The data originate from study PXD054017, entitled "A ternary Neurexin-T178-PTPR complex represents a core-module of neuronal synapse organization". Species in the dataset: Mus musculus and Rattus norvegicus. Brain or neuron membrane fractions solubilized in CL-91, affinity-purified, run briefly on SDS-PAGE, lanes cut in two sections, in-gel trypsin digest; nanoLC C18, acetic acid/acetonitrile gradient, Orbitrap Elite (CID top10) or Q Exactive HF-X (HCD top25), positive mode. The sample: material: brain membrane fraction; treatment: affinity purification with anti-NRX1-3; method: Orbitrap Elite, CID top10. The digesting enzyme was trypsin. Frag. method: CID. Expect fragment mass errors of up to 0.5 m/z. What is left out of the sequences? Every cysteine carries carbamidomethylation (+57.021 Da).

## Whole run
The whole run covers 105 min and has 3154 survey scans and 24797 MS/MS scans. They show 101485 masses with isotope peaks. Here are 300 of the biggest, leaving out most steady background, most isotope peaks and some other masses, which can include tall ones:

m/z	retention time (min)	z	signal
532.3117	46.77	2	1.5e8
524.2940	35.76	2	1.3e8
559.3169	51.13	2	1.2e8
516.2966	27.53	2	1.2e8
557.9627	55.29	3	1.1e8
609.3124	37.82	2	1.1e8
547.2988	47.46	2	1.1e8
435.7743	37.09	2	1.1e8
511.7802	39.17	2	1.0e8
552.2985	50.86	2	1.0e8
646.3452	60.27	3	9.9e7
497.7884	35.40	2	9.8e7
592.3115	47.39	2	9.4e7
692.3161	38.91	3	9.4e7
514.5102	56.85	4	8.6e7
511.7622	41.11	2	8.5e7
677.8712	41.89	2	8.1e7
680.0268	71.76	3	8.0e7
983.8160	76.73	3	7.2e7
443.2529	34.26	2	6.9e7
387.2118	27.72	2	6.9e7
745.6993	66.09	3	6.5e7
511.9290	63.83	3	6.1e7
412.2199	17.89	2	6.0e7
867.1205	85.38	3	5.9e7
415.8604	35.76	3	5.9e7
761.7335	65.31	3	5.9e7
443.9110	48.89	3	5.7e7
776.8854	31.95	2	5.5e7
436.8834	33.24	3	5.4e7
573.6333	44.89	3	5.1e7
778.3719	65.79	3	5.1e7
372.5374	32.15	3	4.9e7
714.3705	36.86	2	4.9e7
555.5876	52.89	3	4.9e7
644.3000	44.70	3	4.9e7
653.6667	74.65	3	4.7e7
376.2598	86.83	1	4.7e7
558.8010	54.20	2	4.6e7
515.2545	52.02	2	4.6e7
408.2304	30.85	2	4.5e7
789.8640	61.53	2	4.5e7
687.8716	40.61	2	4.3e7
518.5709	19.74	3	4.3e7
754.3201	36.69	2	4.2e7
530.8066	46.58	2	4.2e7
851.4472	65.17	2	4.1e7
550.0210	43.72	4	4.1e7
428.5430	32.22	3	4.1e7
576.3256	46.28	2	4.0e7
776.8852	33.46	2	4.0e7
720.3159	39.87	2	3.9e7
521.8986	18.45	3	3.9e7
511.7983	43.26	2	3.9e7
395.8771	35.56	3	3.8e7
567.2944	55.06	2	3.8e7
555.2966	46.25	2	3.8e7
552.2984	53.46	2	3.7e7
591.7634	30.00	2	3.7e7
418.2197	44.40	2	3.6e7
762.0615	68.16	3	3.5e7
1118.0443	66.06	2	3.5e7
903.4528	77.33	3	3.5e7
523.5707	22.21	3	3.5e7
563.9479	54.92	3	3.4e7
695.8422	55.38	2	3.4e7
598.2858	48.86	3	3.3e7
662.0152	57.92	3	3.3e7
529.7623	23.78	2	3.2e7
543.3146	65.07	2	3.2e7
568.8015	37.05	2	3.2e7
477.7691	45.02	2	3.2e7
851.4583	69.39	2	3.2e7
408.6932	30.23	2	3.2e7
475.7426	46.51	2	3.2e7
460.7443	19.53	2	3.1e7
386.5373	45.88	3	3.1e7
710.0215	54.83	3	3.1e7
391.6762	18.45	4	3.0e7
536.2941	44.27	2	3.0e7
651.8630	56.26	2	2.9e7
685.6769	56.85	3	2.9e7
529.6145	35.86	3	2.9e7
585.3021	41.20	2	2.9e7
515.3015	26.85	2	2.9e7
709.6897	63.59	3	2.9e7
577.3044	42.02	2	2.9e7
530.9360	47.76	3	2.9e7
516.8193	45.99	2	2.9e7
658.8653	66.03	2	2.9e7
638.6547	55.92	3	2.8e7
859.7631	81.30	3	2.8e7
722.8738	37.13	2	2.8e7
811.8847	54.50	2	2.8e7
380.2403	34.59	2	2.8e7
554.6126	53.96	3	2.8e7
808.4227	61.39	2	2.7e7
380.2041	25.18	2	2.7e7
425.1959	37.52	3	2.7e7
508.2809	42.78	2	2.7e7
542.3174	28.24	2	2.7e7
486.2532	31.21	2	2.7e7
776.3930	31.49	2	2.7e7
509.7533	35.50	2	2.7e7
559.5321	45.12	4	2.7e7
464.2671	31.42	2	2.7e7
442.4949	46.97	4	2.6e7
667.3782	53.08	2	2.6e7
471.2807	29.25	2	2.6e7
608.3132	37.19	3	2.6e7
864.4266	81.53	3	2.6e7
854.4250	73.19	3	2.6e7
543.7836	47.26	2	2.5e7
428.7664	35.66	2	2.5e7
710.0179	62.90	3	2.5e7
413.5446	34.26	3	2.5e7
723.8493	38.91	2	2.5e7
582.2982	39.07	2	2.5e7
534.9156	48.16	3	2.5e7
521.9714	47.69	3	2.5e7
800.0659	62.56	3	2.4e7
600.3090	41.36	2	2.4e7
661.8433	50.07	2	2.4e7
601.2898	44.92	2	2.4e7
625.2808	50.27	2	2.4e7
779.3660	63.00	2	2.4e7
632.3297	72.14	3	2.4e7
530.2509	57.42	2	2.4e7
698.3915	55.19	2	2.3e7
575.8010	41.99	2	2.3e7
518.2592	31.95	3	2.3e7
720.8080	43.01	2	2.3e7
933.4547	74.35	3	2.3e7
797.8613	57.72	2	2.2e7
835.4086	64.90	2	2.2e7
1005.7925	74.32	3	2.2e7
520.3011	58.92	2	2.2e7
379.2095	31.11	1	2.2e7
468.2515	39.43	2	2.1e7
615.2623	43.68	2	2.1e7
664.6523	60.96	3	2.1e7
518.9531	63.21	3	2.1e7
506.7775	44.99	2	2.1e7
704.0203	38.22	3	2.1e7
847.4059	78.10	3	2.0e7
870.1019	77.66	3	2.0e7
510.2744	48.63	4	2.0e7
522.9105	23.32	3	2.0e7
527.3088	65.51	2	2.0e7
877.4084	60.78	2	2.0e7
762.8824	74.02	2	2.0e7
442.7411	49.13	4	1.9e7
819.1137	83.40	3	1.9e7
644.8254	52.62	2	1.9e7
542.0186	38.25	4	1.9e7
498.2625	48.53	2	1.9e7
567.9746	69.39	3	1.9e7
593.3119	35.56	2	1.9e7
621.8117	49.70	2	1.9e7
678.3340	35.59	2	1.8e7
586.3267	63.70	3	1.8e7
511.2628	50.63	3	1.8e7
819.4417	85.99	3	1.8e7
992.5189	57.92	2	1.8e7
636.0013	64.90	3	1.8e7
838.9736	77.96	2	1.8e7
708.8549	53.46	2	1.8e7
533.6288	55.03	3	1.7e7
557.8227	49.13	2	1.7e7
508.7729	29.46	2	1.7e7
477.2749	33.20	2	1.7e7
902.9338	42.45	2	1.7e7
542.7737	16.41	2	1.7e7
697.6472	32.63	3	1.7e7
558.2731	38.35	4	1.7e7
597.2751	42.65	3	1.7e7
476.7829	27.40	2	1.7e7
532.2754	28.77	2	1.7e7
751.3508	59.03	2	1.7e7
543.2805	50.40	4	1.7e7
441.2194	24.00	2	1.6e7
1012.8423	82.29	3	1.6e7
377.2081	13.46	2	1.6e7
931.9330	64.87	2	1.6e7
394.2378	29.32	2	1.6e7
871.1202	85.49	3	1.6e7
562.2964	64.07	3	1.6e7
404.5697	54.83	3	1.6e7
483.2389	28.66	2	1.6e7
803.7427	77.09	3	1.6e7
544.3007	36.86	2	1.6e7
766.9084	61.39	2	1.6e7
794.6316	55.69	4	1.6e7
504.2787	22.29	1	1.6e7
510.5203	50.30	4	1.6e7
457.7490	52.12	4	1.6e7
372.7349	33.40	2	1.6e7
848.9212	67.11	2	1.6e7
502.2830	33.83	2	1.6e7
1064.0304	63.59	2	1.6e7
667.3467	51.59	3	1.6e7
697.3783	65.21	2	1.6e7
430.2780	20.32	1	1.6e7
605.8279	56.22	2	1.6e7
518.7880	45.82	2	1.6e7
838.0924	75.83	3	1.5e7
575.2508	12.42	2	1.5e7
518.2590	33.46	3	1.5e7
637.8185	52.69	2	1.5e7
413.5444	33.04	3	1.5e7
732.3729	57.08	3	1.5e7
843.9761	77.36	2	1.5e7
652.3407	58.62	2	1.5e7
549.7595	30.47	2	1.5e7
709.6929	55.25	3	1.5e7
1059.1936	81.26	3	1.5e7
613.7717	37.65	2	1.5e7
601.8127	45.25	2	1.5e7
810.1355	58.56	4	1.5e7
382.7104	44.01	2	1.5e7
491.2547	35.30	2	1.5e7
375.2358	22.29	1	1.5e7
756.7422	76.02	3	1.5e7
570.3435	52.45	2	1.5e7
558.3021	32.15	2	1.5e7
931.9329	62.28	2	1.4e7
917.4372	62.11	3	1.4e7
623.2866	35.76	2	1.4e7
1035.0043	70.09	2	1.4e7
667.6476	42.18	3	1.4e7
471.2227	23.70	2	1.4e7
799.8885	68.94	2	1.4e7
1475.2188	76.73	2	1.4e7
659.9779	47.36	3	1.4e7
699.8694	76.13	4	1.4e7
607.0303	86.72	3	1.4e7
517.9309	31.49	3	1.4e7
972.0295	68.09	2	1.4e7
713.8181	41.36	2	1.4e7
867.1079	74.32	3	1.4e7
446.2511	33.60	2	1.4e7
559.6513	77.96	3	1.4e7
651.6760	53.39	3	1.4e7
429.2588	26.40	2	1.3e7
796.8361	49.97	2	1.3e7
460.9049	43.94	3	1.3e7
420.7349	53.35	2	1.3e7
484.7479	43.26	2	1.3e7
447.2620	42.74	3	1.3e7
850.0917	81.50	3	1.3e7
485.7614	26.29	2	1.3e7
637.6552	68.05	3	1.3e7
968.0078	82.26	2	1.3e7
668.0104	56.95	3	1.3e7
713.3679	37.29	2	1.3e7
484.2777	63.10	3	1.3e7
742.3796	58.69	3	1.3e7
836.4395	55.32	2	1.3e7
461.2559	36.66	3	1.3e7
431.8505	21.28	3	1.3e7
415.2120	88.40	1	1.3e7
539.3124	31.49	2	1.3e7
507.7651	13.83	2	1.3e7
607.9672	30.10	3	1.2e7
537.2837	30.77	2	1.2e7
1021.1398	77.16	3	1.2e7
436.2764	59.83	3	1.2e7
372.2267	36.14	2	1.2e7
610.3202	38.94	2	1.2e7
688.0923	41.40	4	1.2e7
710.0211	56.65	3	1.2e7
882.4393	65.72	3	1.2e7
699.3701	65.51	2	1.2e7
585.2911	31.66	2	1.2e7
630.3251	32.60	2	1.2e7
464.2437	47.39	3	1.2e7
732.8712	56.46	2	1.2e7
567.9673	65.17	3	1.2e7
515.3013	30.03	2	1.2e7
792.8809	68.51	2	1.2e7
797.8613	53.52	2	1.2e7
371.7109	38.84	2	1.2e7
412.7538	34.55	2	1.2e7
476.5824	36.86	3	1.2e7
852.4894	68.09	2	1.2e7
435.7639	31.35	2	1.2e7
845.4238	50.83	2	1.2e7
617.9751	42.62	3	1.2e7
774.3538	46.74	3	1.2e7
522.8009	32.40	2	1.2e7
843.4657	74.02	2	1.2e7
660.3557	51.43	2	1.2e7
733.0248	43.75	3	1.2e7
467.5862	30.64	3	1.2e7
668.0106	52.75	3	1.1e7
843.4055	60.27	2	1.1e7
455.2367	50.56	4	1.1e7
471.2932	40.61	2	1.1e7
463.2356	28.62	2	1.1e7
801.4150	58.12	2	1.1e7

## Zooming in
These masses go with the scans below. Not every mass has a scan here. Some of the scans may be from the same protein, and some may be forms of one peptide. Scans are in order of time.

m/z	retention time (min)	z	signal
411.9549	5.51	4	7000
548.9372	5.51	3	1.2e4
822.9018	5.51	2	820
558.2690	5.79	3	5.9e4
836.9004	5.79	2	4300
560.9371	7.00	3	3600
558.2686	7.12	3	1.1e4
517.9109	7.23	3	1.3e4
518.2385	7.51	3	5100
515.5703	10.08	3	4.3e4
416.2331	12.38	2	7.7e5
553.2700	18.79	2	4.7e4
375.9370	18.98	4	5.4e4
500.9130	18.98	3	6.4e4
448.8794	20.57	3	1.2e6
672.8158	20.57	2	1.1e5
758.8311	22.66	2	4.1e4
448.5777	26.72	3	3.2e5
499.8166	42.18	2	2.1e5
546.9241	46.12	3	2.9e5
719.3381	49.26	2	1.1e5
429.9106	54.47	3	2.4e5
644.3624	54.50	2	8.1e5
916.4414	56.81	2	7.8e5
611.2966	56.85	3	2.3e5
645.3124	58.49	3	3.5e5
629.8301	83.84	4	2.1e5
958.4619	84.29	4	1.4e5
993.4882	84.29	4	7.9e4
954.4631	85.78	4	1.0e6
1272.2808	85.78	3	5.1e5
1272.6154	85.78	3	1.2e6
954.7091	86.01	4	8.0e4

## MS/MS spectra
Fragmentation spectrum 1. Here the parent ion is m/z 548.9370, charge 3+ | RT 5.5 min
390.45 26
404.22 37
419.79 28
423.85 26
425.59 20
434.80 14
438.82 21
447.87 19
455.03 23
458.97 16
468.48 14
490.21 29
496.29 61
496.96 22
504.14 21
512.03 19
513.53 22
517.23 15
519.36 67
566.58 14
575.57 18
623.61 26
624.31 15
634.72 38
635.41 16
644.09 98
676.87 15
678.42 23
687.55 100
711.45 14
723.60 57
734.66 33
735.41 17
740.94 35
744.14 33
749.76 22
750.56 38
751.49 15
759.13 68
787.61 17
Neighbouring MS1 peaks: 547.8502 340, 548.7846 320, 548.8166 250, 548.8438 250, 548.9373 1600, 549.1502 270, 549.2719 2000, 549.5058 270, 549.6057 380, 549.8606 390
ID: ASLSHSSHSSQSSSKK
Reliability: 99%
Alternatives: none in contention
Protein: Calcium-activated potassium channel subunit alpha-1 (Kcnma1, Q08460)
Ions assigned: 404.22 is b8^2+, 419.79 is y8^2+, 447.87 is b9^2+, 496.29 is b5, 575.57 is y11^2+, 644.09 is y12^2+, 687.55 is y13^2+, 744.14 is y14^2+, 749.76 is b15^2+, 787.61 is y15^2+

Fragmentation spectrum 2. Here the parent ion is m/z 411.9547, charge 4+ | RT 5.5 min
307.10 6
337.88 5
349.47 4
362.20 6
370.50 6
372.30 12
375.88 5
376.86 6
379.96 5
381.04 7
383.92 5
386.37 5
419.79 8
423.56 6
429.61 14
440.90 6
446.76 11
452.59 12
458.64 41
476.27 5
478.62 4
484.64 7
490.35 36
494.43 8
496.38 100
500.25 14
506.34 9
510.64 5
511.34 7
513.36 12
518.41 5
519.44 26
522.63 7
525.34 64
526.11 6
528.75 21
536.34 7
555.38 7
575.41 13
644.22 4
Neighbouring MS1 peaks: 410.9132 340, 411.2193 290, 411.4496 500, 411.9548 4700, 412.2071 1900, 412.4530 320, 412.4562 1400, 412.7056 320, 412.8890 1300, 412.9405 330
ID: ASLSHSSHSSQSSSKK
Reliability: 99%
Alternatives: none in contention
Protein: Calcium-activated potassium channel subunit alpha-1 (Kcnma1, Q08460)
Ions assigned: 362.20 is y3, 429.61 is y12^3+, 458.64 is y13^3+, 496.38 is b5 or y14^3+, 519.44 is y5-NH3 or y15-H2O^3+, 525.34 is y15^3+, 536.34 is y5, 575.41 is y11^2+

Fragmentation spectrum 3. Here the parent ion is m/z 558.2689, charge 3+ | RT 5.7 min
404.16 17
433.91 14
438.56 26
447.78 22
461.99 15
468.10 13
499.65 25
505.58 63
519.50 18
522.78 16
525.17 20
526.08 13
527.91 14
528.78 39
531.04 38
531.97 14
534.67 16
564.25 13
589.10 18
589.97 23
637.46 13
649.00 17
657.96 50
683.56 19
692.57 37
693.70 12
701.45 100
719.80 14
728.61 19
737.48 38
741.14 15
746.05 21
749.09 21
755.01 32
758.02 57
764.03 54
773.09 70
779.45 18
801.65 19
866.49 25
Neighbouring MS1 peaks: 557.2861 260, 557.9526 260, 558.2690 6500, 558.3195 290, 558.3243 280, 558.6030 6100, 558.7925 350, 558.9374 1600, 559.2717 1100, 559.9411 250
ID: ASLSHSSHSSQS(fo)SSKK
Reliability: 25%
Alternatives: ASLSHSSHSSQSS(fo)SKK [25%]; ASLSHSSHSSQSSS(fo)KK [25%]; ASLSHSSHSSQSSSK(fo)K [10%]
These differ only in where the modification sits.
Protein: Calcium-activated potassium channel subunit alpha-1 (Kcnma1, Q08460)
Ions assigned (top candidate): 404.16 is b8^2+, 433.91 is y8^2+, 447.78 is b9^2+, 564.25 is y5, 657.96 is y12^2+, 692.57 is y6, 693.70 is y6 13C, 701.45 is y13^2+, 755.01 is b15-H2O^2+, 758.02 is y14^2+, 764.03 is b15^2+, 779.45 is y7, 801.65 is y15^2+, 866.49 is y8

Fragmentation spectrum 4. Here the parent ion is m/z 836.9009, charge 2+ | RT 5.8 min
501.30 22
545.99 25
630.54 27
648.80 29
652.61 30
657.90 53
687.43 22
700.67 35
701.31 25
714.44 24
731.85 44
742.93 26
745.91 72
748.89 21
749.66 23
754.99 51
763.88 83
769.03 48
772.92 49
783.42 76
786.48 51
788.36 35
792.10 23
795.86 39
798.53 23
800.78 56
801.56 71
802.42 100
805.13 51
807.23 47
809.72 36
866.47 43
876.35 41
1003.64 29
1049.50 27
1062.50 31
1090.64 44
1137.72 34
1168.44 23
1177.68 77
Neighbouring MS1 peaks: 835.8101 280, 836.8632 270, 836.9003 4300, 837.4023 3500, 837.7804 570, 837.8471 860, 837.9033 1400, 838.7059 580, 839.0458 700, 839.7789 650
ID: ASLSHSSHSS(fo)QSSSKK
Reliability: 25%
Alternatives: ASLSHSSHS(fo)SQSSSKK [15%]; ASLSHSSHSSQS(fo)SSKK [15%]; ASLSHSSHSSQSS(fo)SKK [15%]
These differ only in where the modification sits.
Protein: Calcium-activated potassium channel subunit alpha-1 (Kcnma1, Q08460), if the peptide is right
Ions assigned (top candidate): 545.99 is y10^2+, 657.90 is y12^2+, 701.31 is y13^2+, 801.56 is y15^2+, 866.47 is y8, 1003.64 is y9, 1090.64 is y10, 1137.72 is b11, 1177.68 is y11

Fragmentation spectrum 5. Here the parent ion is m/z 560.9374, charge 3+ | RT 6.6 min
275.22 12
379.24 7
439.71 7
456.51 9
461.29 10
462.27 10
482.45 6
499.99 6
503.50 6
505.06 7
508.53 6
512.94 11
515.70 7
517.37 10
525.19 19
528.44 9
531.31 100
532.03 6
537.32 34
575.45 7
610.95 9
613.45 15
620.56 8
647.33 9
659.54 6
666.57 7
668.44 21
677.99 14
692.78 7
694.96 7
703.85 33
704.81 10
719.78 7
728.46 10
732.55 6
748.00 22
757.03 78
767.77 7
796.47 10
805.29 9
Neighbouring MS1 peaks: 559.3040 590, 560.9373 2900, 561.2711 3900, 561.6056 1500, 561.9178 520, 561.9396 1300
ID: APGTEGQQHQAN(deam)GEKK
Reliability: 80%
Alternatives: none in contention
Protein: Protein lifeguard 2 (Faim2, Q8K097), if the peptide is right
Ions assigned: 275.22 is y2, 461.29 is y4, 537.32 is y15^3+, 610.95 is b12^2+, 613.45 is y11^2+, 647.33 is y6, 677.99 is y12^2+, 694.96 is b14-H2O^2+, 703.85 is b14^2+, 728.46 is y13^2+, 748.00 is y14-H2O^2+, 757.03 is y14^2+, 767.77 is b15^2+, 796.47 is y15-H2O^2+, 805.29 is y15^2+

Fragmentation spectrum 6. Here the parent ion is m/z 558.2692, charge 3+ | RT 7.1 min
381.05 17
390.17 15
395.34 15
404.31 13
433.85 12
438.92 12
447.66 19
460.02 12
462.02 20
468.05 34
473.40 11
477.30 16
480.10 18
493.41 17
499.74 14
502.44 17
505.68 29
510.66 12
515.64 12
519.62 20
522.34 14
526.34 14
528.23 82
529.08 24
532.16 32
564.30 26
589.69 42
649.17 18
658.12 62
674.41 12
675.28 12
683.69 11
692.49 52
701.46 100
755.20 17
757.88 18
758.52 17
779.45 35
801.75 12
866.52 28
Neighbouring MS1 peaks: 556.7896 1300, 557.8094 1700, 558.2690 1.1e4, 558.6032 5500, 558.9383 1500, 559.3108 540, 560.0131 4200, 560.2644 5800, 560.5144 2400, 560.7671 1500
ID: ASLSHSSHSSQSS(fo)SKK
Reliability: 30%
Alternatives: ASLSHSSHSSQSSSK(fo)K [25%]; ASLSHSSHSSQSSS(fo)KK [20%]; ASLSHSSHSSQS(fo)SSKK [10%]
These differ only in where the modification sits.
Protein: Calcium-activated potassium channel subunit alpha-1 (Kcnma1, Q08460)
Ions assigned (top candidate): 395.34 is b8-H2O^2+, 404.31 is b8^2+, 433.85 is y8^2+, 438.92 is b9-H2O^2+ or y12^3+, 447.66 is b9^2+, 468.05 is y13^3+, 477.30 is y4, 502.44 is y9^2+, 564.30 is y5, 589.69 is y11^2+, 658.12 is y12^2+, 674.41 is y6-H2O, 692.49 is y6, 701.46 is y13^2+, 757.88 is y14^2+, 779.45 is y7, 801.75 is y15^2+, 866.52 is y8

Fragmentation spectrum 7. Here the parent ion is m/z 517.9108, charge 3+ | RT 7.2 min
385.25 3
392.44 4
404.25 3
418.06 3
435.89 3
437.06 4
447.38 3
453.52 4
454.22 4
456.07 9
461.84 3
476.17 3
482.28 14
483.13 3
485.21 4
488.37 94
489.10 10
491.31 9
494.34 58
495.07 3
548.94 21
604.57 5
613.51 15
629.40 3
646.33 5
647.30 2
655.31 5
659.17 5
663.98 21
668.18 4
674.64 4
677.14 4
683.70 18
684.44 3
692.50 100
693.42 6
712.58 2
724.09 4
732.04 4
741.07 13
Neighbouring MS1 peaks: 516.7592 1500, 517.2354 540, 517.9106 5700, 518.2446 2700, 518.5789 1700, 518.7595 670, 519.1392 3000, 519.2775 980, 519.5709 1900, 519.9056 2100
ID: APGTEGQQHQANGEK
Reliability: 99%
Alternatives: none in contention
Protein: Protein lifeguard 2 (Faim2, Q8K097)
Ions assigned: 456.07 is b5 or y8^2+, 494.34 is y14^3+, 548.94 is y10^2+, 613.51 is y11^2+, 646.33 is y6, 647.30 is y6 13C, 663.98 is y12^2+, 692.50 is y13^2+, 741.07 is y14^2+

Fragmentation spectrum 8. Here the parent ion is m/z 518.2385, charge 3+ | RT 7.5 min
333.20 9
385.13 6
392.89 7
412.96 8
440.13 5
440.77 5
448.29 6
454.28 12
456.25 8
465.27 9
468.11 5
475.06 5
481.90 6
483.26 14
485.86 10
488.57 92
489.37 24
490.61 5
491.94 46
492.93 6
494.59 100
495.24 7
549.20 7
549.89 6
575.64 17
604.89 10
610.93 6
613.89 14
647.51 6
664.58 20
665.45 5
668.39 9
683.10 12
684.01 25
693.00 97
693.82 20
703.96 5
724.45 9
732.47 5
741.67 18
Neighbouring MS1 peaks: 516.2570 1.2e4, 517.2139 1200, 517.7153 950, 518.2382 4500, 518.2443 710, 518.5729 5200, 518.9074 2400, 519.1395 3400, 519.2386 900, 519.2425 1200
ID: APGTEGQQHQAN(deam)GEK
Reliability: 98%
Alternatives: none in contention
Protein: Protein lifeguard 2 (Faim2, Q8K097)
Ions assigned: 333.20 is y3, 385.13 is b8^2+, 392.89 is y7^2+, 448.29 is y4, 456.25 is b5, 494.59 is y14^3+, 495.24 is b6-H2O, 604.89 is y11-H2O^2+, 610.93 is b12^2+, 613.89 is y11^2+, 664.58 is y12^2+, 684.01 is y13-H2O^2+, 693.00 is y13^2+, 703.96 is b14^2+, 741.67 is y14^2+

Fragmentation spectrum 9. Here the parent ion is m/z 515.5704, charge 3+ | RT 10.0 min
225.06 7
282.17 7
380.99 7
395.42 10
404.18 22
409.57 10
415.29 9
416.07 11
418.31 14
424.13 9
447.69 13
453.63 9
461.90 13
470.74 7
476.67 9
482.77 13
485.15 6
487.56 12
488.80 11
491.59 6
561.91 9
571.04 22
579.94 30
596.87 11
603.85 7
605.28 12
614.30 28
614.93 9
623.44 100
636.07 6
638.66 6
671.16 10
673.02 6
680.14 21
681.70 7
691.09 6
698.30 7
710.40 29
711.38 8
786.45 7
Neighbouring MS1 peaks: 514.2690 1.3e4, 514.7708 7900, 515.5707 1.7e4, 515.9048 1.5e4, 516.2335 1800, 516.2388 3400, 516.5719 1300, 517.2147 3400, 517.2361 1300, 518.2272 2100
ID: (fo)-ASLSHSSHSSQSSSK
Reliability: 25%
Alternatives: AS(fo)LSHSSHSSQSSSK [15%]
These differ only in where the modification sits.
Protein: Calcium-activated potassium channel subunit alpha-1 (Kcnma1, Q08460), if the peptide is right
Ions assigned (top candidate): 282.17 is b3-H2O, 415.29 is y8-H2O^2+, 418.31 is b8^2+, 424.13 is y8^2+, 461.90 is b9^2+, 482.77 is y14^3+, 579.94 is y11^2+, 603.85 is b12-H2O^2+, 605.28 is y6-H2O, 623.44 is y6 or y12^2+, 680.14 is y13^2+, 698.30 is b7, 710.40 is y7, 711.38 is y7 13C

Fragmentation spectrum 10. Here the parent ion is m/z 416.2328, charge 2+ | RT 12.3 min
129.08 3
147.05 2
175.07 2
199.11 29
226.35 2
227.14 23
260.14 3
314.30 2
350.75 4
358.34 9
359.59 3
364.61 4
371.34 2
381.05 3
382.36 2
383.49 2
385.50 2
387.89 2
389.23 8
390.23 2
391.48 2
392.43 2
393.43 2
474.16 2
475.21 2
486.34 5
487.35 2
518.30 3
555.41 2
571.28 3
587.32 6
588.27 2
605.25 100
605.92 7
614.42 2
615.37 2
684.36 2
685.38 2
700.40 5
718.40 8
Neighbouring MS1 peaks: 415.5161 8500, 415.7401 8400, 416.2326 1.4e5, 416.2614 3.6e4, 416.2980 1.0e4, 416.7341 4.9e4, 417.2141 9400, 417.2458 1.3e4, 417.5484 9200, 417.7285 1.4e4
ID: ILSEQNK
Reliability: 99%
Alternatives: none in contention
Protein: Kinectin (Ktn1, Q61595)
Ions assigned: 129.08 is y1-H2O, 199.11 is a2, 227.14 is b2, 314.30 is b3, 389.23 is y3, 390.23 is y3 13C, 518.30 is y4, 571.28 is b5, 587.32 is y5-H2O, 605.25 is y5, 700.40 is y6-H2O, 718.40 is y6

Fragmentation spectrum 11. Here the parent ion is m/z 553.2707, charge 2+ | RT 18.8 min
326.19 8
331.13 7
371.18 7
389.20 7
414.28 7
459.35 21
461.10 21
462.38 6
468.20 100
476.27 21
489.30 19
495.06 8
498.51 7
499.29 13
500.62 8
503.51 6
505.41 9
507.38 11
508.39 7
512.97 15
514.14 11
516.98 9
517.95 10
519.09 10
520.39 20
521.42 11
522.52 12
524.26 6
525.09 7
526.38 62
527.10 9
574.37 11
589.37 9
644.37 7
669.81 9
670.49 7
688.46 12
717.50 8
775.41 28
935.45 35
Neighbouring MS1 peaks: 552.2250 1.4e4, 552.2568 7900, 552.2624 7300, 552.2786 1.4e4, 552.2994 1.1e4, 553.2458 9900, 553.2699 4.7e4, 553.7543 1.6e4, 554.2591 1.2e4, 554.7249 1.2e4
ID: AVCSNINEAK
Reliability: 99%
Alternatives: none in contention
Protein: Phosphatidylinositol 3,4,5-trisphosphate-dependent Rac exchanger 2 protein (Prex2, Q3LAC4)
Ions assigned: 331.13 is b3, 459.35 is y8-H2O^2+, 461.10 is y4, 468.20 is y8^2+, 517.95 is y9^2+, 574.37 is y5, 670.49 is y6-H2O, 688.46 is y6, 775.41 is y7, 935.45 is y8

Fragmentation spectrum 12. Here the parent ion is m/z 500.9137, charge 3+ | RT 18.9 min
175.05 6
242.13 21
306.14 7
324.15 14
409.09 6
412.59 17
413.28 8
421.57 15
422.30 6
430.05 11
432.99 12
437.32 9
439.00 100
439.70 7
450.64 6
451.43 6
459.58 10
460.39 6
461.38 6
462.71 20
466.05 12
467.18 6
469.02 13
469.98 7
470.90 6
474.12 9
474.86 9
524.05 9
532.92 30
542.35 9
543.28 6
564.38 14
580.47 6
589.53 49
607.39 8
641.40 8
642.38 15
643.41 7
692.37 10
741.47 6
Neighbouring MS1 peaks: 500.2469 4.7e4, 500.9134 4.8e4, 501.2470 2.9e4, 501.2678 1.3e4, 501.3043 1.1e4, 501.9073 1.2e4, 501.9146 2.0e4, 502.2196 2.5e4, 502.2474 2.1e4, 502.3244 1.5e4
ID: DAHLSTPSQCTKR
Reliability: 99%
Alternatives: none in contention
Protein: Calcium-activated potassium channel subunit alpha-1 (Kcnma1, Q08460)
Ions assigned: 175.05 is y1, 306.14 is b3-H2O, 324.15 is b3, 437.32 is b4, 439.00 is y7^2+, 462.71 is y12^3+, 524.05 is y9-H2O^2+ or b5, 532.92 is y9^2+, 564.38 is y4, 589.53 is y10^2+, 607.39 is b6-H2O, 692.37 is y5

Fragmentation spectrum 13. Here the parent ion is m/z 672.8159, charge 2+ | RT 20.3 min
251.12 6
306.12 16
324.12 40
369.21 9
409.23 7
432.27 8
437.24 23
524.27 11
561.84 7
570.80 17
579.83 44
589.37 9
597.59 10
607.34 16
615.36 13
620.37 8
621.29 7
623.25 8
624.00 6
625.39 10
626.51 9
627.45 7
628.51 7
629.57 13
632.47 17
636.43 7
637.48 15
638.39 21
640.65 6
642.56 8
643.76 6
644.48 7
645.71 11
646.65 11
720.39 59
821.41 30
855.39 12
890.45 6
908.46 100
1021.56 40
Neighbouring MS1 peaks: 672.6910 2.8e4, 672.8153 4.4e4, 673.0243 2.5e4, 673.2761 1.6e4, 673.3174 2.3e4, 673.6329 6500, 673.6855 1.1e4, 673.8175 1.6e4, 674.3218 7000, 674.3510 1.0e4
ID: DAHLSTPSQCTK
Reliability: 99%
Alternatives: none in contention
Protein: Calcium-activated potassium channel subunit alpha-1 (Kcnma1, Q08460)
Ions assigned: 306.12 is b3-H2O, 324.12 is b3, 409.23 is a4, 437.24 is b4, 524.27 is b5, 570.80 is y10-H2O^2+, 579.83 is y10^2+, 607.34 is b6-H2O, 615.36 is y11^2+, 623.25 is y5, 625.39 is b6, 720.39 is y6, 821.41 is y7, 890.45 is y8-H2O, 908.46 is y8, 1021.56 is y9

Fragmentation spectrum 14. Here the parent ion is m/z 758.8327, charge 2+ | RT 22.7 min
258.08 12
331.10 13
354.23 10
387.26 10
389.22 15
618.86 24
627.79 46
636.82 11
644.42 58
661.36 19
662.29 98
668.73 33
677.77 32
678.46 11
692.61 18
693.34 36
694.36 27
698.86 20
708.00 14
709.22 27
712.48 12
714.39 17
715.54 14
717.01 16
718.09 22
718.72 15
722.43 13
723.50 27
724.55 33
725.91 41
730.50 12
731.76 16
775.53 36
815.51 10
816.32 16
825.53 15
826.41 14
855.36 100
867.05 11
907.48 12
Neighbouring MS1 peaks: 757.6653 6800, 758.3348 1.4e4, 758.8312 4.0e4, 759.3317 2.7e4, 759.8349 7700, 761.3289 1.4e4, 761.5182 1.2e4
ID: unidentified

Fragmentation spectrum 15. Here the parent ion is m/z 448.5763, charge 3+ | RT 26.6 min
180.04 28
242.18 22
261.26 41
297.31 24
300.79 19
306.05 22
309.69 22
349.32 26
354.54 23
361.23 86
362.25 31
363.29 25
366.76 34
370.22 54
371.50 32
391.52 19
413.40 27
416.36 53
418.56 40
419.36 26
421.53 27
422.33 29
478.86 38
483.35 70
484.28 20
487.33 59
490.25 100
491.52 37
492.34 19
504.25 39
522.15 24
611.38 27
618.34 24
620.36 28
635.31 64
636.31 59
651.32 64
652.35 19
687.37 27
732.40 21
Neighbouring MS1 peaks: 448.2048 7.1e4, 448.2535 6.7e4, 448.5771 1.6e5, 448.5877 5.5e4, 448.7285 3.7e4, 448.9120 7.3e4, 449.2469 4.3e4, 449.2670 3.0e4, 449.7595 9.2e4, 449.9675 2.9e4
ID: QIQNQLEETLK
Reliability: 95%
Alternatives: none in contention
Protein: BAR/IMD domain-containing adapter protein 2 (Baiap2, Q8BKX1)
Ions assigned: 242.18 is b2, 361.23 is y3, 366.76 is y6^2+, 370.22 is b3, 483.35 is b8-H2O^2+, 490.25 is y4, 732.40 is y6

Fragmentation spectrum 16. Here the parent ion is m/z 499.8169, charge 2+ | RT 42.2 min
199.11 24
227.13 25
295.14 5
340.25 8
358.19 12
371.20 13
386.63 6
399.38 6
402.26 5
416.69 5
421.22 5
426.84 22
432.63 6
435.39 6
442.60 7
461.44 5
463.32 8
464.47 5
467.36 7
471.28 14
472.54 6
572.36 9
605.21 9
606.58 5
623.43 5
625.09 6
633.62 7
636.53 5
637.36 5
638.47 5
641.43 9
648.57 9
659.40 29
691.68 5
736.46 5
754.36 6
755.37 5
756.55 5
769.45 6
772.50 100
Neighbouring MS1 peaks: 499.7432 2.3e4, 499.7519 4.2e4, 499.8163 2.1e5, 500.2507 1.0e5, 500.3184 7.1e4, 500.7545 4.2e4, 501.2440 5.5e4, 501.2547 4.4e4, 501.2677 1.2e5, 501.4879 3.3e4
ID: IILSTLPNK
Reliability: 99%
Alternatives: none in contention
Protein: NACHT and WD repeat domain-containing protein 2 (Nwd2, Q6P5U7)
Ions assigned: 199.11 is a2, 227.13 is b2, 340.25 is b3, 358.19 is y3, 471.28 is y4, 572.36 is y5, 623.43 is b6-H2O, 641.43 is b6, 659.40 is y6, 754.36 is y7-H2O, 772.50 is y7

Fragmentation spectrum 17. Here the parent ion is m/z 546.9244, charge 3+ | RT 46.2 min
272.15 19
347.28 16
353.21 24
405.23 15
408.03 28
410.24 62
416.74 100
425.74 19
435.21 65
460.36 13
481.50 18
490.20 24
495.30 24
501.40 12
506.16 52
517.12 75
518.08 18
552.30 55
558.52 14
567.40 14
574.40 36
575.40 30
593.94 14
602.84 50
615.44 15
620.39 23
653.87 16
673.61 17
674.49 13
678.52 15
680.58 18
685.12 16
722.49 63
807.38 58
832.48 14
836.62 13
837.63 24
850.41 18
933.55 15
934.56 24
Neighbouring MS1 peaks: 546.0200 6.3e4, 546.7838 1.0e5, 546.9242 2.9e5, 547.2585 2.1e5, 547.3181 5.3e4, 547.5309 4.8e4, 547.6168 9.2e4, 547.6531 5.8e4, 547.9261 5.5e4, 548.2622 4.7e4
ID: KWFTDEPDNAYPR
Reliability: 99%
Alternatives: none in contention
Protein: Calcium-activated potassium channel subunit alpha-1 (Kcnma1, J3QMT8)
Ions assigned: 272.15 is y2, 416.74 is y7^2+, 435.21 is y3, 481.50 is y8^2+, 501.40 is b8-H2O^2+, 506.16 is y4, 567.40 is b9^2+, 593.94 is b10-H2O^2+, 602.84 is b10^2+, 620.39 is y5, 807.38 is b6, 832.48 is y7

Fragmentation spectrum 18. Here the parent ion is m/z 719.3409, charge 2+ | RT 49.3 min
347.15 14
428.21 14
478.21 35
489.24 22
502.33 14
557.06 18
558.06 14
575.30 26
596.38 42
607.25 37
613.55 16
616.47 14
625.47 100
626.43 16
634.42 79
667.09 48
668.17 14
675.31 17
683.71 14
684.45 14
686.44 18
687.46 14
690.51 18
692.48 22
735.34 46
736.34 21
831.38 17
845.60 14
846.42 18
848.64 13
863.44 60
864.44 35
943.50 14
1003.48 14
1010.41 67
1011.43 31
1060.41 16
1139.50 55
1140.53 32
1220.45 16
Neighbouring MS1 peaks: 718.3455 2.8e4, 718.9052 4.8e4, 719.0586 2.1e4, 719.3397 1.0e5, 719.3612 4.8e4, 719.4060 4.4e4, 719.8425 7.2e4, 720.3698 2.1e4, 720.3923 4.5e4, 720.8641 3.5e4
ID: GLQEFQQEMEAK
Reliability: 99%
Alternatives: none in contention
Protein: Phosphatidylinositol 3,4,5-trisphosphate-dependent Rac exchanger 2 protein (Prex2, Q3LAC4)
Ions assigned: 347.15 is y3, 428.21 is b4, 478.21 is y4, 575.30 is b5, 607.25 is y5, 634.42 is y10^2+, 675.31 is a6, 735.34 is y6, 736.34 is y6 13C, 831.38 is b7, 846.42 is y7-NH3, 863.44 is y7, 864.44 is y7 13C, 1010.41 is y8, 1011.43 is y8 13C, 1139.50 is y9, 1140.53 is y9 13C, 1220.45 is b10

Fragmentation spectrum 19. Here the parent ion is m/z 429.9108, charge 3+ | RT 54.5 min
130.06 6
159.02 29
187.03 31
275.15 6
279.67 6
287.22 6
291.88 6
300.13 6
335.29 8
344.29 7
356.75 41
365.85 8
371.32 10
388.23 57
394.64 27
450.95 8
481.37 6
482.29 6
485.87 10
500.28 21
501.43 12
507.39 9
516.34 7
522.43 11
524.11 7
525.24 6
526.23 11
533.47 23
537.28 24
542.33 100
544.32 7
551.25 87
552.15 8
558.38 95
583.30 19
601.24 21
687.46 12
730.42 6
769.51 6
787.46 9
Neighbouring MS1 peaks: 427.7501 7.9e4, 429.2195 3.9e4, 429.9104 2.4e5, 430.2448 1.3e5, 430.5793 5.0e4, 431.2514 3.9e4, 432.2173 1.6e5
ID: SVLAETEGILQK
Reliability: 99%
Alternatives: none in contention
Protein: Kinectin (Ktn1, Q61595)
Ions assigned: 130.06 is y1-NH3, 159.02 is a2, 187.03 is b2, 275.15 is y2, 279.67 is y5^2+, 300.13 is b3, 335.29 is y6-H2O^2+, 344.29 is y6^2+, 356.75 is b7-H2O^2+, 365.85 is b7^2+, 371.32 is b4, 388.23 is y3, 394.64 is y7^2+ or b8^2+, 482.29 is b5-H2O, 485.87 is y9-H2O^2+, 500.28 is b5, 507.39 is b10^2+, 542.33 is y10-H2O^2+, 551.25 is y10^2+, 558.38 is y5, 583.30 is b6-H2O, 601.24 is b6 or y11^2+, 687.46 is y6, 730.42 is b7, 787.46 is b8

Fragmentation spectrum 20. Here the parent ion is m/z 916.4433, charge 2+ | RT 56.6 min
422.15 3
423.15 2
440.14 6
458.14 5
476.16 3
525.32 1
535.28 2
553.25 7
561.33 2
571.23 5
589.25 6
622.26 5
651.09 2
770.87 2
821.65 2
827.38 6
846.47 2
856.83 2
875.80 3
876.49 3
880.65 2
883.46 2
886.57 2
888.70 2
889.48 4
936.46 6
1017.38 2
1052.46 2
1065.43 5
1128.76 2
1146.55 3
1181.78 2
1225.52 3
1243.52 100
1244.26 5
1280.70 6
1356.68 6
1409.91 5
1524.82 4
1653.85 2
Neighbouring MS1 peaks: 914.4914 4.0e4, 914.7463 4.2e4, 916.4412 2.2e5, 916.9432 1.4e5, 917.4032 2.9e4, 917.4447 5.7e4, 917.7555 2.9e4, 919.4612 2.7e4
ID: STSSLIPPIREVEDEC
Reliability: 99%
Alternatives: none in contention
Protein: Calcium-activated potassium channel subunit alpha-1 (Kcnma1, J3QMT8)
Ions assigned: 458.14 is b5-H2O, 476.16 is b5, 561.33 is a6, 571.23 is b6-H2O, 589.25 is b6, 622.26 is y10^2+, 936.46 is y7, 1146.55 is y9, 1181.78 is b11, 1225.52 is y10-H2O, 1243.52 is y10, 1280.70 is b12, 1356.68 is y11, 1409.91 is b13, 1524.82 is b14, 1653.85 is b15

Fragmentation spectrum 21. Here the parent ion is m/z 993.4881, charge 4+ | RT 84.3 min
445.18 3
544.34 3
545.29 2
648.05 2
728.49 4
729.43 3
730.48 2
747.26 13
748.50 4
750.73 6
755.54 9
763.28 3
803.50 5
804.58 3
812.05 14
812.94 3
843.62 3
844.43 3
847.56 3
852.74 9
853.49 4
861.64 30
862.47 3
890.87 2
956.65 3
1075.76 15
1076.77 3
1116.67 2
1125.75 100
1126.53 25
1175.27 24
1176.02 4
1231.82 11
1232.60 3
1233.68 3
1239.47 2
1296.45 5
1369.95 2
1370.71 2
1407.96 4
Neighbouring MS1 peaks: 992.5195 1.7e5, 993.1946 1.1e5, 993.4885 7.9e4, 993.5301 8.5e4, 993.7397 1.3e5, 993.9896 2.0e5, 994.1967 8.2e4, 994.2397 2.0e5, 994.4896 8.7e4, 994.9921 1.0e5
ID: RYVITNPPYEFELVPTDLIFCLMQFDHNAGQSR
Reliability: 90%
Alternatives: none in contention
Protein: Calcium-activated potassium channel subunit alpha-1 (Kcnma1, Q08460)
Ions assigned: 747.26 is b6, 755.54 is b12^2+, 812.05 is b13^2+, 852.74 is b14-H2O^2+, 861.64 is b14^2+, 956.65 is y24^3+, 1075.76 is y27^3+, 1116.67 is y19-H2O^2+, 1125.75 is y19^2+, 1175.27 is y20^2+, 1231.82 is y21^2+, 1233.68 is b10, 1296.45 is y22^2+, 1369.95 is y23^2+

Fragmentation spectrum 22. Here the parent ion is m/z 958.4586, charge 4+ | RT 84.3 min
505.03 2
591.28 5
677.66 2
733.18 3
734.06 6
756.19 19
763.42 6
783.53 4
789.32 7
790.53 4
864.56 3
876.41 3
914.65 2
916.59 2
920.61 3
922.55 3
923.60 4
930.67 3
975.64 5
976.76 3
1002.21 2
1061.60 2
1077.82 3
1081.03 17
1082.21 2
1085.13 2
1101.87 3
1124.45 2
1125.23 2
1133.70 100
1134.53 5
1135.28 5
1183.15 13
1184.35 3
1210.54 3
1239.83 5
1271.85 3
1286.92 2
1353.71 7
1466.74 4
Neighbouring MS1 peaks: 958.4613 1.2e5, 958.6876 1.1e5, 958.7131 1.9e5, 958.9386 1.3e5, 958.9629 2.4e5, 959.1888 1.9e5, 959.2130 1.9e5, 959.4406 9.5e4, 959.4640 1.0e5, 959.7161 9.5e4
ID: YVITNPPYEFELVPTDLIFCLM(ox)QFDHNAGQSR
Reliability: 90%
Alternatives: none in contention
Protein: Calcium-activated potassium channel subunit alpha-1 (Kcnma1, Q08460)
Ions assigned: 591.28 is b5, 756.19 is y19^3+, 1081.03 is y27^3+, 1085.13 is y18^2+, 1133.70 is y19^2+, 1183.15 is y20^2+, 1239.83 is y21^2+, 1353.71 is b11, 1466.74 is b12

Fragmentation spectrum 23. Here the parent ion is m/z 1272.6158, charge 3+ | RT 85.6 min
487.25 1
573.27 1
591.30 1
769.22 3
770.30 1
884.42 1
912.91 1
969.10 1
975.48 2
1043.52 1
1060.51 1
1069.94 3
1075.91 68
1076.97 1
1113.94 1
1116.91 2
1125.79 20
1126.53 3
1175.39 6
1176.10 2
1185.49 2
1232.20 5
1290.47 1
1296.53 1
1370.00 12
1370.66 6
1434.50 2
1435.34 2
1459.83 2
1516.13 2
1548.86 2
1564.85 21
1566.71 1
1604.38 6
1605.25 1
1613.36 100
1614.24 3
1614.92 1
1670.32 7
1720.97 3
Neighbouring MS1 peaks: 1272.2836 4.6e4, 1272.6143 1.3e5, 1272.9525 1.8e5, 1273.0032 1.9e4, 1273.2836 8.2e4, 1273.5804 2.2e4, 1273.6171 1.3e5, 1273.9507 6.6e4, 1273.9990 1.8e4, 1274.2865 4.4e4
ID: unknown

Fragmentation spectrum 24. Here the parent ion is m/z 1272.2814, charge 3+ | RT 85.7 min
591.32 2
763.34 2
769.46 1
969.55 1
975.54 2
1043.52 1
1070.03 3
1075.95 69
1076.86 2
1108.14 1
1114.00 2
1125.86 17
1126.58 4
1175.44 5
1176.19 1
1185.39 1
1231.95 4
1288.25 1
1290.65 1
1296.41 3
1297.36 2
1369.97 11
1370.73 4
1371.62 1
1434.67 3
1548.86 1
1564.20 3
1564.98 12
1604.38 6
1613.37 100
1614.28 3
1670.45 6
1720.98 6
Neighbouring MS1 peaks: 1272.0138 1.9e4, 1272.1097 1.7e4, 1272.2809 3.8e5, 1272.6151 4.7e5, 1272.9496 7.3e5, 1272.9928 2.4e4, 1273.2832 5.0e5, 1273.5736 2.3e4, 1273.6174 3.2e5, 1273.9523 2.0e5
Against scan 22, this peptide measures about 15.98 Da lighter. Shared peaks include that scan's b5. Moved by the same mass, divided by the ion's charge: that scan's y19^2+ to 1125.86, y20^2+ to 1175.44, y21^2+ to 1231.95, y27^3+ to 1075.95.
ID: YVITNPPYEFELVPTDLIFCLMQFDHNAGQSR
Reliability: 90%
Alternatives: none in contention
Protein: Calcium-activated potassium channel subunit alpha-1 (Kcnma1, Q08460)
Ions assigned: 591.32 is b5, 1075.95 is y27^3+, 1125.86 is y19^2+, 1126.58 is b19^2+, 1175.44 is y20^2+, 1231.95 is y21^2+, 1296.41 is y22^2+, 1369.97 is y23^2+, 1434.67 is y24^2+, 1564.20 is y26^2+

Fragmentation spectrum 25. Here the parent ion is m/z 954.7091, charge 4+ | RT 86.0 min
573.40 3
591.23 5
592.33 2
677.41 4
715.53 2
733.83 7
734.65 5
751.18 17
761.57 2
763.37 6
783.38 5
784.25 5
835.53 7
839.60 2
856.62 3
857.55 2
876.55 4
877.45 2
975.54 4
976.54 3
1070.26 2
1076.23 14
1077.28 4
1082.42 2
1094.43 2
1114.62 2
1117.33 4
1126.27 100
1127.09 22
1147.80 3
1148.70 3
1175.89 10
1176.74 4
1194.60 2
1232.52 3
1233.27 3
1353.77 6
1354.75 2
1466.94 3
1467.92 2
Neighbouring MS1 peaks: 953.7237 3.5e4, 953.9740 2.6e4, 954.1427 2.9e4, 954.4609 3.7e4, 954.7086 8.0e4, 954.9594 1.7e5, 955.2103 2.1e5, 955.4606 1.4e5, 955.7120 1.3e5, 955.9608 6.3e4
ID: YVITNPPYEFELVPTDLIFCLMQFDHN(deam)AGQSR
Reliability: 30%
Alternatives: YVITNPPYEFELVPTDLIFCLMQFDHNAGQ(deam)SR [10%]; YVITNPPYEFELVPTDLIFCLMQ(deam)FDHNAGQSR [10%]
These differ only in where the modification sits.
Protein: Calcium-activated potassium channel subunit alpha-1 (Kcnma1, Q08460), if the peptide is right
Ions assigned (top candidate): 573.40 is b5-H2O, 591.23 is b5, 592.33 is b5 13C, 751.18 is y19^3+, 856.62 is y14^2+, 1076.23 is y27^3+, 1126.27 is y19^2+, 1175.89 is y20^2+, 1353.77 is b11, 1354.75 is b11 13C

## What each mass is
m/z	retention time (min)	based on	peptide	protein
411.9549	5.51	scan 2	ASLSHSSHSSQSSSKK	Kcnma1
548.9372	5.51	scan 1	ASLSHSSHSSQSSSKK	Kcnma1
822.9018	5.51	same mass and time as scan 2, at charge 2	ASLSHSSHSSQSSSKK	Kcnma1
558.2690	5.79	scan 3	ASLSHSSHSSQS(fo)SSKK (site uncertain)	Kcnma1
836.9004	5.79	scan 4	ASLSHSSHSS(fo)QSSSKK (only a guess)	Kcnma1, if the peptide is right
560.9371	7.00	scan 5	APGTEGQQHQAN(deam)GEKK (uncertain)	Faim2, if the peptide is right
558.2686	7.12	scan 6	ASLSHSSHSSQSS(fo)SKK (site uncertain)	Kcnma1
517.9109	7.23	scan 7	APGTEGQQHQANGEK	Faim2
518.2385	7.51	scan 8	APGTEGQQHQAN(deam)GEK	Faim2
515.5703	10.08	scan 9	(fo)-ASLSHSSHSSQSSSK (only a guess)	Kcnma1, if the peptide is right
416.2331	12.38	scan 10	ILSEQNK	Ktn1
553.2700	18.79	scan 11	AVCSNINEAK	Prex2
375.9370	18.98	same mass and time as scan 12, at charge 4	DAHLSTPSQCTKR	Kcnma1
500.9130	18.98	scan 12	DAHLSTPSQCTKR	Kcnma1
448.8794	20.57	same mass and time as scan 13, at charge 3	DAHLSTPSQCTK	Kcnma1
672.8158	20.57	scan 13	DAHLSTPSQCTK	Kcnma1
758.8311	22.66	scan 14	unlabelled	-
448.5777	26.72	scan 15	QIQNQLEETLK	Baiap2
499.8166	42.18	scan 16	IILSTLPNK	Nwd2
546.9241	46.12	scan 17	KWFTDEPDNAYPR	Kcnma1
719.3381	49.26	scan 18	GLQEFQQEMEAK	Prex2
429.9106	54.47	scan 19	SVLAETEGILQK	Ktn1
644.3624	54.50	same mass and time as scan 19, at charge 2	SVLAETEGILQK	Ktn1
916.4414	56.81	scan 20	STSSLIPPIREVEDEC	Kcnma1
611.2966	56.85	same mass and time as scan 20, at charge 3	STSSLIPPIREVEDEC	Kcnma1
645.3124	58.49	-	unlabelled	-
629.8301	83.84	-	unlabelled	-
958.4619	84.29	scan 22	YVITNPPYEFELVPTDLIFCLM(ox)QFDHNAGQSR	Kcnma1
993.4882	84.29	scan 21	RYVITNPPYEFELVPTDLIFCLMQFDHNAGQSR	Kcnma1
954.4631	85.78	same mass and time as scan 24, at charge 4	YVITNPPYEFELVPTDLIFCLMQFDHNAGQSR	Kcnma1
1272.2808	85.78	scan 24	YVITNPPYEFELVPTDLIFCLMQFDHNAGQSR	Kcnma1
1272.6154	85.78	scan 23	unlabelled	-
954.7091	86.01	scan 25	YVITNPPYEFELVPTDLIFCLMQFDHN(deam)AGQSR (only a guess)	Kcnma1, if the peptide is right

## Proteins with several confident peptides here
- Scans 1, 2, 3, 6, 12, 13, 21, 22 and 24: 5 peptides of Calcium-activated potassium channel subunit alpha-1 (Kcnma1, Q08460). These scans cover residues 1115-1175 of its 1209 residues. Scans 4, 9 and 25 may belong here too.
- Scans 10 and 19: 2 peptides of Kinectin (Ktn1, Q61595). These scans cover residues 705-711 and 1117-1128 of its 1327 residues.
- Scans 11 and 18: 2 peptides of Phosphatidylinositol 3,4,5-trisphosphate-dependent Rac exchanger 2 protein (Prex2, Q3LAC4). These scans cover residues 198-207 and 1188-1199 of its 1598 residues.
- Scans 17 and 20: 2 peptides of Calcium-activated potassium channel subunit alpha-1 (Kcnma1, J3QMT8). These scans cover residues 1088-1100 and 1120-1135 of its 1135 residues.